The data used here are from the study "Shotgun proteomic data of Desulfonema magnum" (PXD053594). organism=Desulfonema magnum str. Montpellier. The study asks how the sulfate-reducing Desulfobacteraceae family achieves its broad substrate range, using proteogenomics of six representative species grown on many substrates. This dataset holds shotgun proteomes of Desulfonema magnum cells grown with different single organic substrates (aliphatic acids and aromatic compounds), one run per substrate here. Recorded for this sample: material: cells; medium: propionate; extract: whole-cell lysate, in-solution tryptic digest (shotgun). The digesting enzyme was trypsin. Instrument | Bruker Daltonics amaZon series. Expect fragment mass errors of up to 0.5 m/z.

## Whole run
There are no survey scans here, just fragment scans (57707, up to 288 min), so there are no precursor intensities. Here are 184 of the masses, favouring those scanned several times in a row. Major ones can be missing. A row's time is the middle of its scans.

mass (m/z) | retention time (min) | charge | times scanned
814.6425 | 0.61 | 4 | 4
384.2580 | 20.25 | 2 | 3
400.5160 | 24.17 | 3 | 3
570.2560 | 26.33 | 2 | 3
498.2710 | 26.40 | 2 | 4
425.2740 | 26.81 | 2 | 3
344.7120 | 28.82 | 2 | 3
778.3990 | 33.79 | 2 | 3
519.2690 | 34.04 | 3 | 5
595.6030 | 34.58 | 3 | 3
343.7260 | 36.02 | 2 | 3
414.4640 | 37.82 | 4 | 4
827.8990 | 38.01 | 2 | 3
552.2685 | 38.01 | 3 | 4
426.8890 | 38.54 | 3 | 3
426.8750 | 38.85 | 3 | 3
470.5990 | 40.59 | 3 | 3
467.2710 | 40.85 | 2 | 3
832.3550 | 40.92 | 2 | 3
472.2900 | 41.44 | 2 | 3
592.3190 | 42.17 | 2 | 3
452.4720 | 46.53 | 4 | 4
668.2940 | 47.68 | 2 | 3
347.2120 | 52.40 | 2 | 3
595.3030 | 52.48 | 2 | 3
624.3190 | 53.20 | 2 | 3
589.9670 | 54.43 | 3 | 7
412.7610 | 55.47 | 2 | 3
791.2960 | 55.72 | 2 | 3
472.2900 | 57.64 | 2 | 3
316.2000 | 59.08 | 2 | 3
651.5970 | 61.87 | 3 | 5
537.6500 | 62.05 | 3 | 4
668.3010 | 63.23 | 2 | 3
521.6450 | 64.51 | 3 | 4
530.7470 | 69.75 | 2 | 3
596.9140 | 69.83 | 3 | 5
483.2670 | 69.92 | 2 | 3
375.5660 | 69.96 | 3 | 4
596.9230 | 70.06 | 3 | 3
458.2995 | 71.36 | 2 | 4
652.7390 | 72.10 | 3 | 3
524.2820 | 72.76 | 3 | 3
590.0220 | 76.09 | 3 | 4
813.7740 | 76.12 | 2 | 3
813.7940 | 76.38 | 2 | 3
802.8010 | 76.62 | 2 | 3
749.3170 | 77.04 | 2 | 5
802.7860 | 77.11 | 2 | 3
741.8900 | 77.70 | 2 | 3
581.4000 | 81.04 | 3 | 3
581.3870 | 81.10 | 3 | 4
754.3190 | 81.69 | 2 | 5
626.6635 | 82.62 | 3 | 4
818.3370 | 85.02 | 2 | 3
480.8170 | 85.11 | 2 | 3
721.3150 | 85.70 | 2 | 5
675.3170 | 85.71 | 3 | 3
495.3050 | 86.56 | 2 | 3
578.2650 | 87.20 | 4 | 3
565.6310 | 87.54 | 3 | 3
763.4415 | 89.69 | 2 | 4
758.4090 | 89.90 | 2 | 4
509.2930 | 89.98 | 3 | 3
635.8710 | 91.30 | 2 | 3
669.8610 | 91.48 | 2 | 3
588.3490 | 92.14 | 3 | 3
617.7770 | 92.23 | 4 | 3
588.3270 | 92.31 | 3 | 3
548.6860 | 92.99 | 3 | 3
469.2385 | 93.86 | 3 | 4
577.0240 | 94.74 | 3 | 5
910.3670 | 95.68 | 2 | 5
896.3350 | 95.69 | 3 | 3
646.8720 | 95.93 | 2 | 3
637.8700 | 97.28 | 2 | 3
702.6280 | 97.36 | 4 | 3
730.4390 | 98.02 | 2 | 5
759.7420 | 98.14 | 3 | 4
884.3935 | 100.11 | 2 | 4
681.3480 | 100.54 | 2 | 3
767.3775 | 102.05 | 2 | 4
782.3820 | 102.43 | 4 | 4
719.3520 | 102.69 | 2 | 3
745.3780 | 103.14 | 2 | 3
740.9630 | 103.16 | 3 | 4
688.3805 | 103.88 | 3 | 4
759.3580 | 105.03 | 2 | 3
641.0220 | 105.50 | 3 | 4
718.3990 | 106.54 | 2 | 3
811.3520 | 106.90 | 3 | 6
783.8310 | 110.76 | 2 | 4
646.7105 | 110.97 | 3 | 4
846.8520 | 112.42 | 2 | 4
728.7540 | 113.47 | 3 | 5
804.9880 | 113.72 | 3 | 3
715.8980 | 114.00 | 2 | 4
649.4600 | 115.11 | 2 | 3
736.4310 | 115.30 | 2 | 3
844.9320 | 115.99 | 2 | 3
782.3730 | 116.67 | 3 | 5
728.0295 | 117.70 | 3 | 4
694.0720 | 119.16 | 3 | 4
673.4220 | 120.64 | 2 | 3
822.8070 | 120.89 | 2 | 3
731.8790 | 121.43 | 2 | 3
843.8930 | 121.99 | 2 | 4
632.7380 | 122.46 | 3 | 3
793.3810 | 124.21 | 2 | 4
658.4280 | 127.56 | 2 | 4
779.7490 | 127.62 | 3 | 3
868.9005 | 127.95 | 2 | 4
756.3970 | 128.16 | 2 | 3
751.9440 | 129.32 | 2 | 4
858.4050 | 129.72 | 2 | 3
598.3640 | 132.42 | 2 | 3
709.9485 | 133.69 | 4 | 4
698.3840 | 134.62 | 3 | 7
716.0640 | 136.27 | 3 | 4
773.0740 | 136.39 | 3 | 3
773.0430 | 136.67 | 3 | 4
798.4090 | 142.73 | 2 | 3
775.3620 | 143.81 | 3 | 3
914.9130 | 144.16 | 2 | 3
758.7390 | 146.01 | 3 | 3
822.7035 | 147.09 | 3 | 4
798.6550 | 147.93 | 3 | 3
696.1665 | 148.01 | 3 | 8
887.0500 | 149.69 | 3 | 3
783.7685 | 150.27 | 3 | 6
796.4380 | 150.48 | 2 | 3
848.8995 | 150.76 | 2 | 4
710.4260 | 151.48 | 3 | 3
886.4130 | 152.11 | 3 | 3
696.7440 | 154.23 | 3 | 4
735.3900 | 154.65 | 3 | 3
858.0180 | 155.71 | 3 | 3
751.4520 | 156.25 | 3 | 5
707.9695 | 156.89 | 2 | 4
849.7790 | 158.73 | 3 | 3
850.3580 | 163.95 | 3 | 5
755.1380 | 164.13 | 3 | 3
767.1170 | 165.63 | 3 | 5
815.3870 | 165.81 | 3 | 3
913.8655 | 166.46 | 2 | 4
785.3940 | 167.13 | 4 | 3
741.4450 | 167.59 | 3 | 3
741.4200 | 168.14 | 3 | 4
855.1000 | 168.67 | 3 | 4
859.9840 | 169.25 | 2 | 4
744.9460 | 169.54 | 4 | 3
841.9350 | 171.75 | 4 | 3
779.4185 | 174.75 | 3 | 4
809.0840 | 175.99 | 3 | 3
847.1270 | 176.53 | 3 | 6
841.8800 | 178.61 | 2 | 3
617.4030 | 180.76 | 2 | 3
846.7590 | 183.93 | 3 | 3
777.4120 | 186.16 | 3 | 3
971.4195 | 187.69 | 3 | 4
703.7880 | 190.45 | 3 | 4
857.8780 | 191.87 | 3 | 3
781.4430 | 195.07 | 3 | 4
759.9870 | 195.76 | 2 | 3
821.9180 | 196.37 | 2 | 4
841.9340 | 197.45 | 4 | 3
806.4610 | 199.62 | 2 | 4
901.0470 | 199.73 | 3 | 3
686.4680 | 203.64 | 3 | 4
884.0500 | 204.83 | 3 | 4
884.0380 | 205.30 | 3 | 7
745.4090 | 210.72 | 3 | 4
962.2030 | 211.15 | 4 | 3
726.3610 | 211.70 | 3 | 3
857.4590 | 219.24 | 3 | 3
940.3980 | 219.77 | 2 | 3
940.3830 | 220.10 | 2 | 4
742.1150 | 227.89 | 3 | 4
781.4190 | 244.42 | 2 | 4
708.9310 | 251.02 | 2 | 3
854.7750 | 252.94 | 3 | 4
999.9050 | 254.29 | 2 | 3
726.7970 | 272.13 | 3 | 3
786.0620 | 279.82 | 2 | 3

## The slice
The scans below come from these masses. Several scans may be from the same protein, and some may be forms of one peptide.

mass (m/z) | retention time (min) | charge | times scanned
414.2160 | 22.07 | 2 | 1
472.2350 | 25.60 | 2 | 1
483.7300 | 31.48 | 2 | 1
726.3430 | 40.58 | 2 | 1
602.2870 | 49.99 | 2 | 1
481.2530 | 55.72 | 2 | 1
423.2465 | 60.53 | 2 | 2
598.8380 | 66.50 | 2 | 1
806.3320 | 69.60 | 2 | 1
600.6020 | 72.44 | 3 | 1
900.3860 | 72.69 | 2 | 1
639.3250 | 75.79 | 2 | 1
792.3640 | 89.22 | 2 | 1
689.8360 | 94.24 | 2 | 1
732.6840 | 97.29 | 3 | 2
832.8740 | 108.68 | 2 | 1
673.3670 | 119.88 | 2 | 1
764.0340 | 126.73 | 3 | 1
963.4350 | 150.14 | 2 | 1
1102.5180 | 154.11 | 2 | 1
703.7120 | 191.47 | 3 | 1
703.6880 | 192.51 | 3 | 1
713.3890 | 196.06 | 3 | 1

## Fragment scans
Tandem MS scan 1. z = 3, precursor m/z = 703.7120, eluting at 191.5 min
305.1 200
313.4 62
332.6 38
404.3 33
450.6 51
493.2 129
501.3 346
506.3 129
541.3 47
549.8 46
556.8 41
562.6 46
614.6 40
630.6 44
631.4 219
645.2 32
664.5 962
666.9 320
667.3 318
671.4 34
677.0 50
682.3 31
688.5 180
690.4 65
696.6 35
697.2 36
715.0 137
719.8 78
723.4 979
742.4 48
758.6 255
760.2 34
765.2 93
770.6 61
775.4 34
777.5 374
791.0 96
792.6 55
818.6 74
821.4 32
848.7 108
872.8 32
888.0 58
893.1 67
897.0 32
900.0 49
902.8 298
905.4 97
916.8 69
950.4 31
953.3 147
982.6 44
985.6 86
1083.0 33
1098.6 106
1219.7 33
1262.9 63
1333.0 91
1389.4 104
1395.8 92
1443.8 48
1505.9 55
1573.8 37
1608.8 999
Shortlist:
1. GLAADLDDTIIYALYPVTGK: confident
Source protein: Pyruvate carboxylase subunit B, PycB-like (dnm_059070, A0A975GQF6)
Identified fragments: b15 = 1608.8, b14++ = 723.4, y6 = 664.5, y7 = 777.5, y5 = 501.3, b13++ = 666.9, b17++ = 902.8, b12++ = 631.4, y3 = 305.1, b18++ = 953.3, y9++ = 506.3, b10++ = 493.2, y8 = 848.7, b11 = 1098.6, b13 = 1333.0, b10 = 985.6, b4 = 313.4, b6 = 541.3, b11++ = 549.8, y4 = 404.3

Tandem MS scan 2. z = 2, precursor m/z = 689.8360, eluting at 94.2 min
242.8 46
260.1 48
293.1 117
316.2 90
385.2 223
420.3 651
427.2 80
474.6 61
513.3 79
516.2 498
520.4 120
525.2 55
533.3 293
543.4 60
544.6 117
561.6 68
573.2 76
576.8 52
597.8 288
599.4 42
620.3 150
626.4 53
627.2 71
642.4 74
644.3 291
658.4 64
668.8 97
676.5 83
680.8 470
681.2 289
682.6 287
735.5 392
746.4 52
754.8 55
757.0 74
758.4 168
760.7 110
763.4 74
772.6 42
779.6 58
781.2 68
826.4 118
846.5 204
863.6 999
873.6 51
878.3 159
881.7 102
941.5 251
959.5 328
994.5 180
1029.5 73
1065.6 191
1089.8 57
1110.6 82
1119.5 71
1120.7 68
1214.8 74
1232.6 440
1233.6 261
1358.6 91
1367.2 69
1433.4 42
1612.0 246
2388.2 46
Shortlist:
1. ALEAMGADSIC[Carbamidomethyl]IK: confident
Source protein: Pyruvate carboxylase subunit B, PycB-like (dnm_059070, A0A975GQF6)
Identified fragments: y8 = 863.6, y3 = 420.3, b5 = 516.2, precursor-H2O++ = 680.8, b12 = 1232.6, y6 = 735.5, b10 = 959.5, y4 = 533.3, b7 = 644.3, y11++ = 597.8, b12 iso1 = 1233.6, b10-H2O = 941.5, b4 = 385.2, b9 or y8-NH3 = 846.5, y10 = 1065.6, y9 = 994.5, y5 = 620.3, b6 = 573.2, b12-H2O = 1214.8, b11 = 1119.5, b7-H2O = 626.4, y2 = 260.1

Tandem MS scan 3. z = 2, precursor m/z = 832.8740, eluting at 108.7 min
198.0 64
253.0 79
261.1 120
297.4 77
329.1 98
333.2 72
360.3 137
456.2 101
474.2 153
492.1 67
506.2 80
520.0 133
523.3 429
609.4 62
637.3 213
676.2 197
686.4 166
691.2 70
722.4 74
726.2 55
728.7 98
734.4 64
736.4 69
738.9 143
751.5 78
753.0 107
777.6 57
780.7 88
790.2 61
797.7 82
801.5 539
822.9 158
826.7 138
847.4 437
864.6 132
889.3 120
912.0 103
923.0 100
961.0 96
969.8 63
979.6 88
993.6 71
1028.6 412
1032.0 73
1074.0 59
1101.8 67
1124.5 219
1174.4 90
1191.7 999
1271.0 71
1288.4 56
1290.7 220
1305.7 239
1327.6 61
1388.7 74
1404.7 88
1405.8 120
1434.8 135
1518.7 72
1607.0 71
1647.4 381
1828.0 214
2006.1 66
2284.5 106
Shortlist:
1. MGGEVYNLDYYVNK: confident
Source protein: Pyruvate carboxylase subunit B, PycB-like (dnm_059070, A0A975GQF6)
Identified fragments: y9 = 1191.7, y6 = 801.5, b8-NH3 = 847.4, y4 = 523.3, y8 = 1028.6, b11 = 1305.7, y10 = 1290.7, b10-H2O = 1124.5, b6 = 637.3, y5 = 686.4, b5 = 474.2, y12++ = 738.9, y3 = 360.3, b8 = 864.6, y2 = 261.1, b5-H2O = 456.2, b9 = 979.6, b12 = 1404.7, b7 = 751.5, b13 = 1518.7, b7-NH3 = 734.4, a6 = 609.4

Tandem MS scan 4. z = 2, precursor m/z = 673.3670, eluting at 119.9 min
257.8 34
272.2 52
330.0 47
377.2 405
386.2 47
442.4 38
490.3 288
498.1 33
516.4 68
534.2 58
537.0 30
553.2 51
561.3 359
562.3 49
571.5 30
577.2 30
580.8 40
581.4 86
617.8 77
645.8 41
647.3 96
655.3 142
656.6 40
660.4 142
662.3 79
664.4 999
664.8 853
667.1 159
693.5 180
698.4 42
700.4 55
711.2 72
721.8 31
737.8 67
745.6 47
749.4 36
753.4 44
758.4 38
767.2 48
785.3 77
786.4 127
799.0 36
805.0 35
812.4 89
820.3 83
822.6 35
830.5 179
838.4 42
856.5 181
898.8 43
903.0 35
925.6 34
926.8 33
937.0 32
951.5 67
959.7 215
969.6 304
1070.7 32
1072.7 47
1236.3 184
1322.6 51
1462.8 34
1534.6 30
Shortlist:
1. ADSIEGLVALTEK: confident
Source protein: Acetyl-CoA decarbonylase/synthase complex, subunit gamma (cdhE, A0A975BHJ2)
Identified fragments: precursor-H2O++ = 664.4, y3 = 377.2, y5 = 561.3, b10 = 969.6, y4 = 490.3, y9 = 959.7, b9 = 856.5, y8 = 830.5, y6 = 660.4, y8-H2O = 812.4, b8 = 785.3, b5 = 516.4, b10-H2O = 951.5, y5 iso1 = 562.3, y10 = 1072.7, b9-H2O = 838.4, b5-H2O = 498.1, b11 = 1070.7, y10++ = 537.0

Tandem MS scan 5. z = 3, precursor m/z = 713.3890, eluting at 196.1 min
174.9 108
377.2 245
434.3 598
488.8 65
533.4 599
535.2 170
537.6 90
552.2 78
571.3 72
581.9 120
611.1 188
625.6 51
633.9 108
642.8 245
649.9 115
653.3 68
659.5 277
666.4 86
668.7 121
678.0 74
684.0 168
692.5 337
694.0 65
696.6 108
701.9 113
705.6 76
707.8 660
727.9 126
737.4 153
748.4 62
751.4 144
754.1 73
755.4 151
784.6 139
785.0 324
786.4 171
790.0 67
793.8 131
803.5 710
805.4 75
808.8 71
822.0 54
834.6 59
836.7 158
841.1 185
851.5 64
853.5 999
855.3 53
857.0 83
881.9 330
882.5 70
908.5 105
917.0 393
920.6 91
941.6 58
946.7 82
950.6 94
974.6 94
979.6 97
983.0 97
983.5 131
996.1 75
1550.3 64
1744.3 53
Shortlist:
1. EGIASILAVPIVTAGNVVGAMR: confident
Source protein: GAF domain-containing protein (dnm_049550, A0A975BPD6)
Identified fragments: b18++ = 853.5, y8 = 803.5, precursor-H2O+++ = 707.8, y5 = 533.4, y4 = 434.3, b20++ = 917.0, y14++ = 692.5, b19++ = 881.9, b14-H2O++ = 659.5, y13++ = 642.8, y3 = 377.2, y17++ = 841.1, y8-NH3 = 786.4, b8-H2O = 737.4, b8 = 755.4, y16++ = 784.6, y15++ = 727.9, b14++ = 668.7, y13-H2O++ = 633.9, y11++ = 537.6, b7-H2O = 666.4, y21-H2O++ = 996.1, b16++ = 754.1, b6 = 571.3

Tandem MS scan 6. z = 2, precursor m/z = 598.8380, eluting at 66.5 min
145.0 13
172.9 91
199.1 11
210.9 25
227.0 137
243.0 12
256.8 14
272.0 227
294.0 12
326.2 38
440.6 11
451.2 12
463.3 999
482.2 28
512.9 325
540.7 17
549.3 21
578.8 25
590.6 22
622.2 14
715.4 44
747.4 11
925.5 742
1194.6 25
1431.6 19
Shortlist:
1. TAVPIDPEVQK: probable
Source protein: Pyruvate carboxylase subunit B, PycB-like (dnm_059070, A0A975GQF6)
Identified fragments: y8++ = 463.3, y8 = 925.5, y9++ = 512.9, b3 = 272.0, b2 = 172.9, y6 = 715.4, b5 = 482.2, precursor-NH3++ = 590.6, a2 = 145.0

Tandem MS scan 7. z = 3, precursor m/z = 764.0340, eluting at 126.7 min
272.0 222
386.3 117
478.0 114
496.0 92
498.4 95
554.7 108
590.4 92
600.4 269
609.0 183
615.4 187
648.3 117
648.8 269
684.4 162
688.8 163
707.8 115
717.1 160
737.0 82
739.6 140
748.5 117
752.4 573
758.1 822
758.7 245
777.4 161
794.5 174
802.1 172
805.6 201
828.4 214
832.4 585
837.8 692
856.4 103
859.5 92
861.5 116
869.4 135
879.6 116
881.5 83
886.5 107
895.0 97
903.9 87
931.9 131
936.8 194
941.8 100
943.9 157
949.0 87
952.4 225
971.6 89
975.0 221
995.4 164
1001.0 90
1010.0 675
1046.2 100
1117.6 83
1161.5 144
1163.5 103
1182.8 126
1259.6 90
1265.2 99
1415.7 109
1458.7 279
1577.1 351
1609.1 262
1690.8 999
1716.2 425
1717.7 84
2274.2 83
Shortlist:
1. SIAQSLEEGPVAIYDTNDDPR: probable
Source protein: GAF domain-containing protein (dnm_049550, A0A975BPD6)
Identified fragments: y15 = 1690.8, precursor-H2O+++ = 758.1, b16++ = 837.8, y18++ or b19++ = 1010.0, y7 = 832.4, b14 = 1458.7, b13++ = 648.8, b6 = 600.4, b18++ = 952.4, y8 = 995.4, y12++ = 688.8, y13++ = 717.1, y10-H2O = 1161.5, y13-H2O++ = 707.8, y9++ = 554.7, b17++ = 895.0, y10++ = 590.4, b19-H2O++ or y18-H2O++ = 1001.0

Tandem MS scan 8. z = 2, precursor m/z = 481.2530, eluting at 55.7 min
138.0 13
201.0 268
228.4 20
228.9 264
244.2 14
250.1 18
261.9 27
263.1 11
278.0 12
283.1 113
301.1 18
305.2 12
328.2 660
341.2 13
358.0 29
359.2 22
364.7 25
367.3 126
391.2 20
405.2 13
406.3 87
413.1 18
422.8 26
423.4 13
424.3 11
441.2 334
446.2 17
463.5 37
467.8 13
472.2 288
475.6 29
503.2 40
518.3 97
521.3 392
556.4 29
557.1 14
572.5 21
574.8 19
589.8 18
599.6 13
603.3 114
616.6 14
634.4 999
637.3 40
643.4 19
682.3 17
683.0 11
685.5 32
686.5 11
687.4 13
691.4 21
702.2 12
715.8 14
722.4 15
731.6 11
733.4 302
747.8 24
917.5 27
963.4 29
Shortlist:
1. DLVIDSGSR: confident
Source protein: Acetyl-CoA decarbonylase/synthase complex, subunit gamma (cdhE, A0A975BHJ2)
Identified fragments: y6 = 634.4, b3 = 328.2, y5 = 521.3, b4 = 441.2, y7 = 733.4, precursor-H2O++ = 472.2, b2 = 228.9, y7++ = 367.3, y4 = 406.3, y5-H2O = 503.2, b5 = 556.4

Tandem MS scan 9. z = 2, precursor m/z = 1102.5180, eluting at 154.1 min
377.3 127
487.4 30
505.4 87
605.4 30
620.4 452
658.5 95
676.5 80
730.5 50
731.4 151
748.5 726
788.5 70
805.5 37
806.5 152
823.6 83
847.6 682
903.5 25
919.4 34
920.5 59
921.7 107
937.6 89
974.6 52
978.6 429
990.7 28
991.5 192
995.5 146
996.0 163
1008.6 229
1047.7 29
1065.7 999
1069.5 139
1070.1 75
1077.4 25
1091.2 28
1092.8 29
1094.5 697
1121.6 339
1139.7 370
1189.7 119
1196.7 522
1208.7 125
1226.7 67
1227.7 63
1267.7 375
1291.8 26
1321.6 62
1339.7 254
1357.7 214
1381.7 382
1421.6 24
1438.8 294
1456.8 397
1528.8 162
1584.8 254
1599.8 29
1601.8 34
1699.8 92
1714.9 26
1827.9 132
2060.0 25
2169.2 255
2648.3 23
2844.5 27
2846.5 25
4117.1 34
Shortlist:
1. TLFENAFNAMSMVQDQTEK: confident
Source protein: Phasin domain-containing protein (dnm_047690, A0A975GPD3)
Identified fragments: y9 = 1065.7, y6 = 748.5, precursor-NH3++ = 1094.5, y7 = 847.6, y10 = 1196.7, y5 = 620.4, y8 = 978.6, b13 = 1456.8, y12 = 1381.7, y11 = 1267.7, b10 = 1139.7, b10-H2O = 1121.6, b13-H2O = 1438.8, b12-H2O = 1339.7, b14 = 1584.8, b9 = 1008.6, b12 = 1357.7, b9-NH3 = 991.5, y13 = 1528.8, b7-NH3 = 806.5, y6-NH3 = 731.4, y17++ = 995.5, b16 = 1827.9, y3 = 377.3, b11-H2O = 1208.7, b6-H2O = 658.5, b15 = 1699.8, b8 = 937.6, y4 = 505.4, b7 = 823.6, b6 = 676.5, b11 = 1226.7, b11 iso1 = 1227.7, b8-NH3 = 920.5, y6-H2O = 730.5, b7-H2O = 805.5, b8-H2O = 919.4, y4-H2O = 487.4, b5 = 605.4, y9-H2O = 1047.7, y14 = 1599.8, b9-H2O = 990.7

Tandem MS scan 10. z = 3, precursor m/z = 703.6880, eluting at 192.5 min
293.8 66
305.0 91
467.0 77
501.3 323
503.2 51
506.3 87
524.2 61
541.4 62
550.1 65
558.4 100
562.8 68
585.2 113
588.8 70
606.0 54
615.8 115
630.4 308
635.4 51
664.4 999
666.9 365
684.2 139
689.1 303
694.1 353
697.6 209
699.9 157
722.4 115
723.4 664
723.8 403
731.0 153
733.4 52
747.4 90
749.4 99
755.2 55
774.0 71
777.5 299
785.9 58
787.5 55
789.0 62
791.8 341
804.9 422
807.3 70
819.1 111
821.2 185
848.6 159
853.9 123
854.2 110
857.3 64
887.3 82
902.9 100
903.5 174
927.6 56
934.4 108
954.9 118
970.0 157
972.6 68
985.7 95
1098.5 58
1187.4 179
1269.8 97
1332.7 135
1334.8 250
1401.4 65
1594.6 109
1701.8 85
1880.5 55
The same precursor as scan 1. Shared peaks include scan 1's b13, b13++, b14++, y5, y6, y7, y8 and y9++.
Shortlist:
1. GLAADLDDTIIYALYPVTGK: confident
Source protein: Pyruvate carboxylase subunit B, PycB-like (dnm_059070, A0A975GQF6)
Identified fragments: y6 = 664.4, b14++ = 723.4, b15++ = 804.9, b13++ = 666.9, y5 = 501.3, y7 = 777.5, b17++ = 903.5, y8 = 848.6, y18++ = 970.0, b13 = 1332.7, b16++ = 853.9, y17++ = 934.4, y9++ = 506.3, y10++ = 562.8, b11++ = 550.1, b6 = 541.4, b11 = 1098.5

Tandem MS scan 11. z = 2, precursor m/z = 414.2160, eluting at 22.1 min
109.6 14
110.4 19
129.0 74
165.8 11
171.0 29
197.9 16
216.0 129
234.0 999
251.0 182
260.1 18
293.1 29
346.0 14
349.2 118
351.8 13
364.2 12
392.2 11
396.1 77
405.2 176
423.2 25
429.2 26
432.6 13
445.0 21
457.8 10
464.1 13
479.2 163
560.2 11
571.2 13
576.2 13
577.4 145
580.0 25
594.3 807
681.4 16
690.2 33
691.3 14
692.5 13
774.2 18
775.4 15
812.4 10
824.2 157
Shortlist:
1. HLLDDSK: confident
Source protein: Pyruvate carboxylase subunit B, PycB-like (dnm_059070, A0A975GQF6)
Identified fragments: y2 = 234.0, b5 = 594.3, b2 = 251.0, precursor-H2O++ = 405.2, b4 = 479.2, y5 = 577.4, y2-H2O = 216.0, y3 = 349.2, y1-H2O = 129.0, y6 = 690.2, y6 iso1 = 691.3

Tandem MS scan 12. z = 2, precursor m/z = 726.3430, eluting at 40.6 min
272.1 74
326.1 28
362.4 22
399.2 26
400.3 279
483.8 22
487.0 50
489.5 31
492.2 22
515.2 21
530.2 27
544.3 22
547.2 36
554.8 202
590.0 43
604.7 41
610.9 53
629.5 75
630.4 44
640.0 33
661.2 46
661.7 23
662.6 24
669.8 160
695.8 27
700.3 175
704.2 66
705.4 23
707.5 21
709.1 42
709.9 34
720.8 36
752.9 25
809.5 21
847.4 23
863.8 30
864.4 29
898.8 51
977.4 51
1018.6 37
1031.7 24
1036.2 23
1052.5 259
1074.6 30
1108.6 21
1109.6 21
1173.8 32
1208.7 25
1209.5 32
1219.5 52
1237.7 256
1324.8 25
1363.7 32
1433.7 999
Shortlist:
1. ITEMNYANDRPK: confident
Source protein: Pyruvate carboxylase subunit B, PycB-like (dnm_059070, A0A975GQF6)
Identified fragments: y3 = 400.3, b9 = 1052.5, y10 = 1237.7, y9++ = 554.8, y6 = 700.3, y11++ = 669.8, y5 = 629.5, y10-H2O = 1219.5, y8 = 977.4, y8++ = 489.5, b3-H2O = 326.1, b10 = 1208.7, y4 = 515.2, y9 = 1108.6

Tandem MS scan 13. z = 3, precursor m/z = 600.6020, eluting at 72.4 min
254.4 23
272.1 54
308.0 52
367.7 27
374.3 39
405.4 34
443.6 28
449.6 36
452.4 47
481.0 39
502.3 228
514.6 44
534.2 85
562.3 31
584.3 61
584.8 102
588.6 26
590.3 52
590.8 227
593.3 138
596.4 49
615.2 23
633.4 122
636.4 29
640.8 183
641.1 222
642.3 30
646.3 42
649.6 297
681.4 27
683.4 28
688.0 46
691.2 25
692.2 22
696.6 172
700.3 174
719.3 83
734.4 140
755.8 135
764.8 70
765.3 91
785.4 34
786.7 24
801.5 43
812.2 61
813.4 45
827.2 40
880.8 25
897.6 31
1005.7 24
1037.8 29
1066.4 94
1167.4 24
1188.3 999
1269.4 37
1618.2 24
Shortlist:
1. HFQGC[Carbamidomethyl]IC[Carbamidomethyl]YTMTEPR: confident
Source protein: Pyruvate carboxylase subunit B, PycB-like (dnm_059070, A0A975GQF6)
Identified fragments: b10++ = 649.6, y4 = 502.3, b10-H2O++ = 640.8, b11++ = 700.3, y6 = 734.4, b12-H2O++ = 755.8, y5 = 633.4, b8 = 1066.4, b12++ = 765.3, b8++ = 534.2, b9++ = 584.3, y2 = 272.1, y7 = 897.6, y6++ = 367.7, b11-H2O++ = 691.2, b9 = 1167.4, y5-H2O = 615.2

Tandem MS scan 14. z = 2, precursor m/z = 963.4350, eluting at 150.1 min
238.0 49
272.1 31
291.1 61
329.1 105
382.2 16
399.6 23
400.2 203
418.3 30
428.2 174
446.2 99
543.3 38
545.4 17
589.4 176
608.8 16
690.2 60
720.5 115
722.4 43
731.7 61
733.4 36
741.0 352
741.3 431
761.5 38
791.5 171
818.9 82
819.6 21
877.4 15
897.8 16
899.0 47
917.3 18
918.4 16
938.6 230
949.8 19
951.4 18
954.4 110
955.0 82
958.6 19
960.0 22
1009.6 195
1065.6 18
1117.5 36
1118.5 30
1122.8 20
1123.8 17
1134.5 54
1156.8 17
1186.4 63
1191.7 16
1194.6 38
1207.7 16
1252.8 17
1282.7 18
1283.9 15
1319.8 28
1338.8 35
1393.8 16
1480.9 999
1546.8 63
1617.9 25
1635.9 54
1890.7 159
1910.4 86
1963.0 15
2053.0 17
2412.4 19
Shortlist:
1. EC[Carbamidomethyl]GVPTC[Carbamidomethyl]LAFAMNLASGK: confident
Source protein: Acetyl-CoA decarbonylase/synthase complex, subunit gamma (cdhE, A0A975BHJ2)
Identified fragments: y14 = 1480.9, y14++ = 741.3, y9 = 938.6, y10 = 1009.6, y6 = 589.4, b4-H2O = 428.2, y8 = 791.5, y7 = 720.5, precursor-H2O++ = 954.4, b3-H2O = 329.1, b4 = 446.2, y16++ = 818.9, b14-H2O = 1546.8, y3 = 291.1, b15 = 1635.9, y17++ = 899.0, b5 = 543.3, b10-H2O = 1117.5, b2-H2O = 272.1, a4 = 418.3, b10-H2O iso1 = 1118.5, b12-H2O = 1319.8, b15-H2O = 1617.9

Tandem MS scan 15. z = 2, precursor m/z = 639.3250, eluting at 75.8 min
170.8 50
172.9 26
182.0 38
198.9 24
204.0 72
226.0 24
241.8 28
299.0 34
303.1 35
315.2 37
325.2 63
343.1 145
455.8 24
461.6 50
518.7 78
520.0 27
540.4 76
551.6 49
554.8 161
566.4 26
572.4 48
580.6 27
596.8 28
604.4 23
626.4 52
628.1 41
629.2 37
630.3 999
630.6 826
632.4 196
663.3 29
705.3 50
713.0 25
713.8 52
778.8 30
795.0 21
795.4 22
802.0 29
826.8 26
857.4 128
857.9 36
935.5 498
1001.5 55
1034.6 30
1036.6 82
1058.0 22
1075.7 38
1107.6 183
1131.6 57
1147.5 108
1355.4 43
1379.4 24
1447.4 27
Shortlist:
1. AVATPDMMGTVGK: confident
Source protein: Large ribosomal subunit protein uL1 (rplA, A0A975BHK9)
Identified fragments: precursor-H2O++ = 630.3, y9 = 935.5, y11 = 1107.6, b4 = 343.1, b9-NH3 = 857.4, y10 = 1036.6, y2 = 204.0, b4-H2O = 325.2, b12 = 1131.6, y7-H2O = 705.3, a4 = 315.2, y3 = 303.1

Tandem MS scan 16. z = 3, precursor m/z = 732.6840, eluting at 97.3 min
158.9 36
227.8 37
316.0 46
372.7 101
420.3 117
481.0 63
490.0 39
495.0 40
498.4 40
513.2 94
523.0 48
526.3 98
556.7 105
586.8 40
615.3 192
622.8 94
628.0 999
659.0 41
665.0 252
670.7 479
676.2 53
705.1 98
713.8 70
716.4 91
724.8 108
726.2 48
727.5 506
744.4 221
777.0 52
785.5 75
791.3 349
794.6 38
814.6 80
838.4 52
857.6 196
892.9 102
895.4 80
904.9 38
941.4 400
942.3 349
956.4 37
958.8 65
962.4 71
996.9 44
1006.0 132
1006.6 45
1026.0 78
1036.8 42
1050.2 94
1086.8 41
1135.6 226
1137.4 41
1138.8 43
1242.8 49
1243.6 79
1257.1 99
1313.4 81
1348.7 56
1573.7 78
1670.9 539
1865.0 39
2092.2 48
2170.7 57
Shortlist:
1. GEEPITC[Carbamidomethyl]RPAEVLEPELEK: confident
Source protein: Pyruvate carboxylase subunit B, PycB-like (dnm_059070, A0A975GQF6)
Identified fragments: y14 = 1670.9, b12++ or y17+++ = 670.7, y16++ = 941.4, b14++ = 791.3, y17-H2O+++ or y17-NH3+++ = 665.0, y6 = 744.4, y7 = 857.6, y5 = 615.3, y7-H2O++ = 420.3, b10++ = 556.7, y15++ = 892.9, y6++ = 372.7, b5 = 526.3, b16-H2O++ = 895.4, y13++ = 785.5, y18+++ = 713.8, b3 = 316.0

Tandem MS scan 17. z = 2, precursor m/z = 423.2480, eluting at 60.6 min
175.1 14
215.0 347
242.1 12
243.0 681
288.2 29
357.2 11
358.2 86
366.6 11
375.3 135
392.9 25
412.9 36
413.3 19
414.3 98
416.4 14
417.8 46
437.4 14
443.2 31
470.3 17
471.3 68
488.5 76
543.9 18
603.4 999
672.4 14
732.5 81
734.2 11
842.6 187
Shortlist:
1. IEDLSLR: confident
Source protein: Pyruvate carboxylase subunit B, PycB-like (dnm_059070, A0A975GQF6)
Identified fragments: y5 = 603.4, b2 = 243.0, a2 = 215.0, y3 = 375.3, precursor-H2O++ = 414.3, b3 = 358.2, y6 = 732.5, y4 = 488.5, b4 = 471.3, a4 = 443.2, y2 = 288.2

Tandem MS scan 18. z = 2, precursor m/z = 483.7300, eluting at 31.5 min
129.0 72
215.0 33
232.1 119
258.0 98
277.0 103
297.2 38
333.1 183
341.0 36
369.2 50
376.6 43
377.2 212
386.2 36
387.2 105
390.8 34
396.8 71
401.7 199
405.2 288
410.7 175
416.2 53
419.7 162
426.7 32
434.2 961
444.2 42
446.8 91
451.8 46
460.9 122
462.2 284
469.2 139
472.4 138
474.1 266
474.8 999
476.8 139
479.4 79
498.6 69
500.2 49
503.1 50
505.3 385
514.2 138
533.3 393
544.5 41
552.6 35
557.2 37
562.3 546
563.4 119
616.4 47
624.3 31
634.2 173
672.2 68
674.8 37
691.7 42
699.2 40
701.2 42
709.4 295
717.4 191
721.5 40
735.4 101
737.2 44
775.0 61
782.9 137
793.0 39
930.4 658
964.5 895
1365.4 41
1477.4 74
Shortlist:
1. GAEFGATTGR: confident
Source protein: Adenylosuccinate synthetase (purA, A0A975BJN6)
Identified fragments: precursor-H2O++ = 474.8, y4 = 434.2, y6 = 562.3, b6 = 533.3, y5 = 505.3, y7 = 709.4, b4 = 405.2, b5 = 462.2, a4 = 377.2, b8-H2O = 717.4, y3 = 333.1, y8-H2O++ = 410.7, b7 = 634.2, y8++ = 419.7, y2 = 232.1, y6 iso1 = 563.4, b4-H2O = 387.2, b8 = 735.4, b3 = 258.0, b2 = 129.0, y4-H2O = 416.2, b7-H2O = 616.4, b5-H2O = 444.2

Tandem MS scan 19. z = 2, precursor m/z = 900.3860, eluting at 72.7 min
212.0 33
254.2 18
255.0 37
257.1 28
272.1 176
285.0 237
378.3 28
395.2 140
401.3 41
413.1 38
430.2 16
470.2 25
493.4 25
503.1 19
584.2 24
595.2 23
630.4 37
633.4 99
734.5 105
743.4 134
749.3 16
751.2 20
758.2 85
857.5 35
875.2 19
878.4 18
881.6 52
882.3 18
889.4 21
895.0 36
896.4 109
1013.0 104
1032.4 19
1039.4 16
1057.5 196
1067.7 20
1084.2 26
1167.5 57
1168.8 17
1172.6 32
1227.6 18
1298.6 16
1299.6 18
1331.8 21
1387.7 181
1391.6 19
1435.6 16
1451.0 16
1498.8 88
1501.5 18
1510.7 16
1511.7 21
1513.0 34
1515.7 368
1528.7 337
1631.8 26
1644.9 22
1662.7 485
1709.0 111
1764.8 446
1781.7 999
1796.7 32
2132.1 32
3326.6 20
Same neutral mass as scan 13, at another charge and at about the same time. Shared peaks include scan 13's b9, b9++, y2, y5 and y6.
Shortlist:
1. HFQGC[Carbamidomethyl]IC[Carbamidomethyl]YTMTEPR: confident
Source protein: Pyruvate carboxylase subunit B, PycB-like (dnm_059070, A0A975GQF6)
Identified fragments: y13 = 1662.7, y12 = 1515.7, b12 = 1528.7, b2 = 285.0, y8 = 1057.5, y11 = 1387.7, y2 = 272.1, b3-H2O = 395.2, b6 = 743.4, y6 = 734.5, y5 = 633.4, y12-NH3 = 1498.8, y12++ = 758.2, b9 = 1167.5, y3 = 401.3, b3 = 413.1, b5 = 630.4, y2-NH3 = 255.0, a2 = 257.1, b4 = 470.2, b9++ = 584.2, y13-H2O = 1644.9, b12-NH3 = 1511.7, y2-H2O = 254.2, b10 = 1298.6, y8-H2O = 1039.4, b12-H2O = 1510.7

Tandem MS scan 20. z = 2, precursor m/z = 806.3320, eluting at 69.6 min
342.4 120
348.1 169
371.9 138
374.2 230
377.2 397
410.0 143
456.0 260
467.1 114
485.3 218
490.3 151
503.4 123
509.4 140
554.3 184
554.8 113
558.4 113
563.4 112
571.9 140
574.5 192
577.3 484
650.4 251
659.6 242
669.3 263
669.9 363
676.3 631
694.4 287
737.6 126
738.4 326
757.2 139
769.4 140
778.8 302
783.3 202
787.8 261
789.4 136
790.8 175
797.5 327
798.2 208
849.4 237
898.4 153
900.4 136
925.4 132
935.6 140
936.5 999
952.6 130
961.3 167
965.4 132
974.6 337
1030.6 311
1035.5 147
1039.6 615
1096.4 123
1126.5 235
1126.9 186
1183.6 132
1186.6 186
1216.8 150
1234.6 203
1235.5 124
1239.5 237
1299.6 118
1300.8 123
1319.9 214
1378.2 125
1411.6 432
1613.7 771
Shortlist:
1. AELDSC[Carbamidomethyl]PYVSDEAR: confident
Source protein: Acetyl-CoA decarbonylase/synthase complex, subunit gamma (cdhE, A0A975BHJ2)
Identified fragments: y8 = 936.5, b6 or y6 = 676.3, y5 = 577.3, y12 = 1411.6, precursor-H2O++ = 797.5, y4 = 490.3, b9 = 1035.5, y10 = 1183.6, y9 = 1096.4

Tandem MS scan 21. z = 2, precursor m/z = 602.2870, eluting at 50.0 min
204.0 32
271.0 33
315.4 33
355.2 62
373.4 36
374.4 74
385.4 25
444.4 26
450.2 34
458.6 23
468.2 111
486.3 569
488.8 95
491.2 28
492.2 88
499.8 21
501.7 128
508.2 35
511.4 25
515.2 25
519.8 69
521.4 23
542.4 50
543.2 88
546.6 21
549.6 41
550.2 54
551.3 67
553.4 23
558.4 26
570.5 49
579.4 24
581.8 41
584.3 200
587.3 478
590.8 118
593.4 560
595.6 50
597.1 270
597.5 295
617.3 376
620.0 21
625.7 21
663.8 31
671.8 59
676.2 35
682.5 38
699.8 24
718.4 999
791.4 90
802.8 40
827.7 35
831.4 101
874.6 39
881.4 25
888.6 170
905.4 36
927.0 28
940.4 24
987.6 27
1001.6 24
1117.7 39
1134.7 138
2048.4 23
Shortlist:
1. SDLGLTPSNDGK: confident
Source protein: Ribosome-recycling factor (frr, A0A975BPT4)
Identified fragments: y7 = 718.4, b5 = 486.3, precursor-H2O++ = 593.4, b6 = 587.3, y6 = 617.3, y9 = 888.6, y10++ = 501.7, b5-H2O = 468.2, y8 = 831.4, y10-H2O++ = 492.2, b4-H2O = 355.2, b4 = 373.4, y2 = 204.0, y10 = 1001.6

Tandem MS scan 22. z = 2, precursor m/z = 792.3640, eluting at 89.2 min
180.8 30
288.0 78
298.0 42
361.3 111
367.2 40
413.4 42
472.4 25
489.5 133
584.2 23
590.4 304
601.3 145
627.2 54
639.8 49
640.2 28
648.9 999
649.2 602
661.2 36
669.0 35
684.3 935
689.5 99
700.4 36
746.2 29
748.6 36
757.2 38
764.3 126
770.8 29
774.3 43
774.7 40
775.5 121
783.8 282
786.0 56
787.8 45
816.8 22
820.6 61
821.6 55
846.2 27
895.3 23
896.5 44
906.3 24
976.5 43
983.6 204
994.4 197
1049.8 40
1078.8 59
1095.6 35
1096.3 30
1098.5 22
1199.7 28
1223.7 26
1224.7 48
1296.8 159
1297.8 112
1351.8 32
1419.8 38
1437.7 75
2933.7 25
Shortlist:
1. SEAPTDYMVTQTIK: confident
Source protein: DUF4198 (dnm_028700, A0A975GMF4)
Identified fragments: y11++ = 648.9, y12++ = 684.3, y5 = 590.4, y8 = 983.6, b9 = 994.4, y11 = 1296.8, b6 = 601.3, y4 = 489.5, b7 = 764.3, y11 iso1 = 1297.8, y3 = 361.3, y6 = 689.5, b13 = 1437.7, y7 = 820.6, y11-H2O++ = 639.8, b9-H2O = 976.5, b4-H2O = 367.2, b13-H2O = 1419.8, b10 = 1095.6, b7-H2O = 746.2, y10 = 1199.7, b11 = 1223.7, y4-NH3 = 472.4, b6-NH3 = 584.2, b8 = 895.3, y9 = 1098.5

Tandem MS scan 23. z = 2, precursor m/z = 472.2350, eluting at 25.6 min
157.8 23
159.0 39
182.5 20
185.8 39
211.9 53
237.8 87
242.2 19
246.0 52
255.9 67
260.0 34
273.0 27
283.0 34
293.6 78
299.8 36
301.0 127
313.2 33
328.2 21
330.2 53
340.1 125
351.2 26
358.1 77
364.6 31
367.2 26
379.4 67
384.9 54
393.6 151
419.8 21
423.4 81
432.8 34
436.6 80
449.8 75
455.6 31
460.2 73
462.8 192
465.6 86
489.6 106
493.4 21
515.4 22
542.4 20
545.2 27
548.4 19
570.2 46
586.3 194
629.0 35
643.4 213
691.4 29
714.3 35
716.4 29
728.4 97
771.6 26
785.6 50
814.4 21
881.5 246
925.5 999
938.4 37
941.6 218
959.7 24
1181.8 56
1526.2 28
Shortlist:
1. GTAAGPDNLK: confident
Source protein: Adenylosuccinate synthetase (purA, A0A975BJN6)
Identified fragments: y6 = 643.4, y5 = 586.3, y8++ = 393.6, b4 = 301.0, b5-H2O = 340.1, y5++ = 293.6, b5 = 358.1, a5 = 330.2, b3-H2O = 211.9, y8 = 785.6, b7 = 570.2, b2 = 159.0, y7 = 714.3, y2 = 260.0, b4-H2O = 283.0, a4 = 273.0, y2-H2O = 242.2

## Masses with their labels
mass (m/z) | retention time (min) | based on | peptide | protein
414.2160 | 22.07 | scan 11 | HLLDDSK | Pyruvate carboxylase subunit B, PycB-like (A0A975GQF6)
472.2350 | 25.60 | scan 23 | GTAAGPDNLK | purA
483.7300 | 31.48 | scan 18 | GAEFGATTGR | purA
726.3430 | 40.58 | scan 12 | ITEMNYANDRPK | Pyruvate carboxylase subunit B, PycB-like (A0A975GQF6)
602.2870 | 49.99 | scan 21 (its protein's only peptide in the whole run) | SDLGLTPSNDGK | frr (rests on one peptide)
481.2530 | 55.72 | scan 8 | DLVIDSGSR | cdhE
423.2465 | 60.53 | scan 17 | IEDLSLR | Pyruvate carboxylase subunit B, PycB-like (A0A975GQF6)
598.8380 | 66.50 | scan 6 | TAVPIDPEVQK | Pyruvate carboxylase subunit B, PycB-like (A0A975GQF6)
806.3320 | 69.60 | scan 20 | AELDSC[Carbamidomethyl]PYVSDEAR | cdhE
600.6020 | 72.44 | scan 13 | HFQGC[Carbamidomethyl]IC[Carbamidomethyl]YTMTEPR | Pyruvate carboxylase subunit B, PycB-like (A0A975GQF6)
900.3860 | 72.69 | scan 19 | HFQGC[Carbamidomethyl]IC[Carbamidomethyl]YTMTEPR | Pyruvate carboxylase subunit B, PycB-like (A0A975GQF6)
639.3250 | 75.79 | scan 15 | AVATPDMMGTVGK | rplA
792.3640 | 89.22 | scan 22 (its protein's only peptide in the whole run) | SEAPTDYMVTQTIK | DUF4198 (A0A975GMF4) (rests on one peptide)
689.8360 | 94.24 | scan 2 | ALEAMGADSIC[Carbamidomethyl]IK | Pyruvate carboxylase subunit B, PycB-like (A0A975GQF6)
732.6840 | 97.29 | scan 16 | GEEPITC[Carbamidomethyl]RPAEVLEPELEK | Pyruvate carboxylase subunit B, PycB-like (A0A975GQF6)
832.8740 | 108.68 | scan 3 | MGGEVYNLDYYVNK | Pyruvate carboxylase subunit B, PycB-like (A0A975GQF6)
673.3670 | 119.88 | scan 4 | ADSIEGLVALTEK | cdhE
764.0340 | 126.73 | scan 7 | SIAQSLEEGPVAIYDTNDDPR | GAF domain-containing protein (A0A975BPD6)
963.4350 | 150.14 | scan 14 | EC[Carbamidomethyl]GVPTC[Carbamidomethyl]LAFAMNLASGK | cdhE
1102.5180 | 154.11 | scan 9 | TLFENAFNAMSMVQDQTEK | Phasin domain-containing protein (A0A975GPD3)
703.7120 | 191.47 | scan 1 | GLAADLDDTIIYALYPVTGK | Pyruvate carboxylase subunit B, PycB-like (A0A975GQF6)
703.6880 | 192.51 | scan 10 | GLAADLDDTIIYALYPVTGK | Pyruvate carboxylase subunit B, PycB-like (A0A975GQF6)
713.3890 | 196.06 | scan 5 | EGIASILAVPIVTAGNVVGAMR | GAF domain-containing protein (A0A975BPD6)

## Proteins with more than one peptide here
- Scans 1, 2, 3, 6, 10, 11, 12, 13, 16, 17 and 19: 9 peptides of Pyruvate carboxylase subunit B, PycB-like (dnm_059070, A0A975GQF6). These scans cover residues 9-20, 27-33, 159-186, 189-201, 307-313, 409-419, 428-446 and 453-472 of its 689 residues.
- Scans 4, 8, 14 and 20: 4 peptides of Acetyl-CoA decarbonylase/synthase complex, subunit gamma (cdhE, A0A975BHJ2). These scans cover residues 19-50, 208-220 and 228-236 of its 446 residues.
- Scans 5 and 7: 2 peptides of GAF domain-containing protein (dnm_049550, A0A975BPD6). These scans cover residues 79-99 and 109-130 of its 208 residues.
- Scans 18 and 23: 2 peptides of Adenylosuccinate synthetase (purA, A0A975BJN6). These scans cover residues 89-98 and 294-303 of its 429 residues.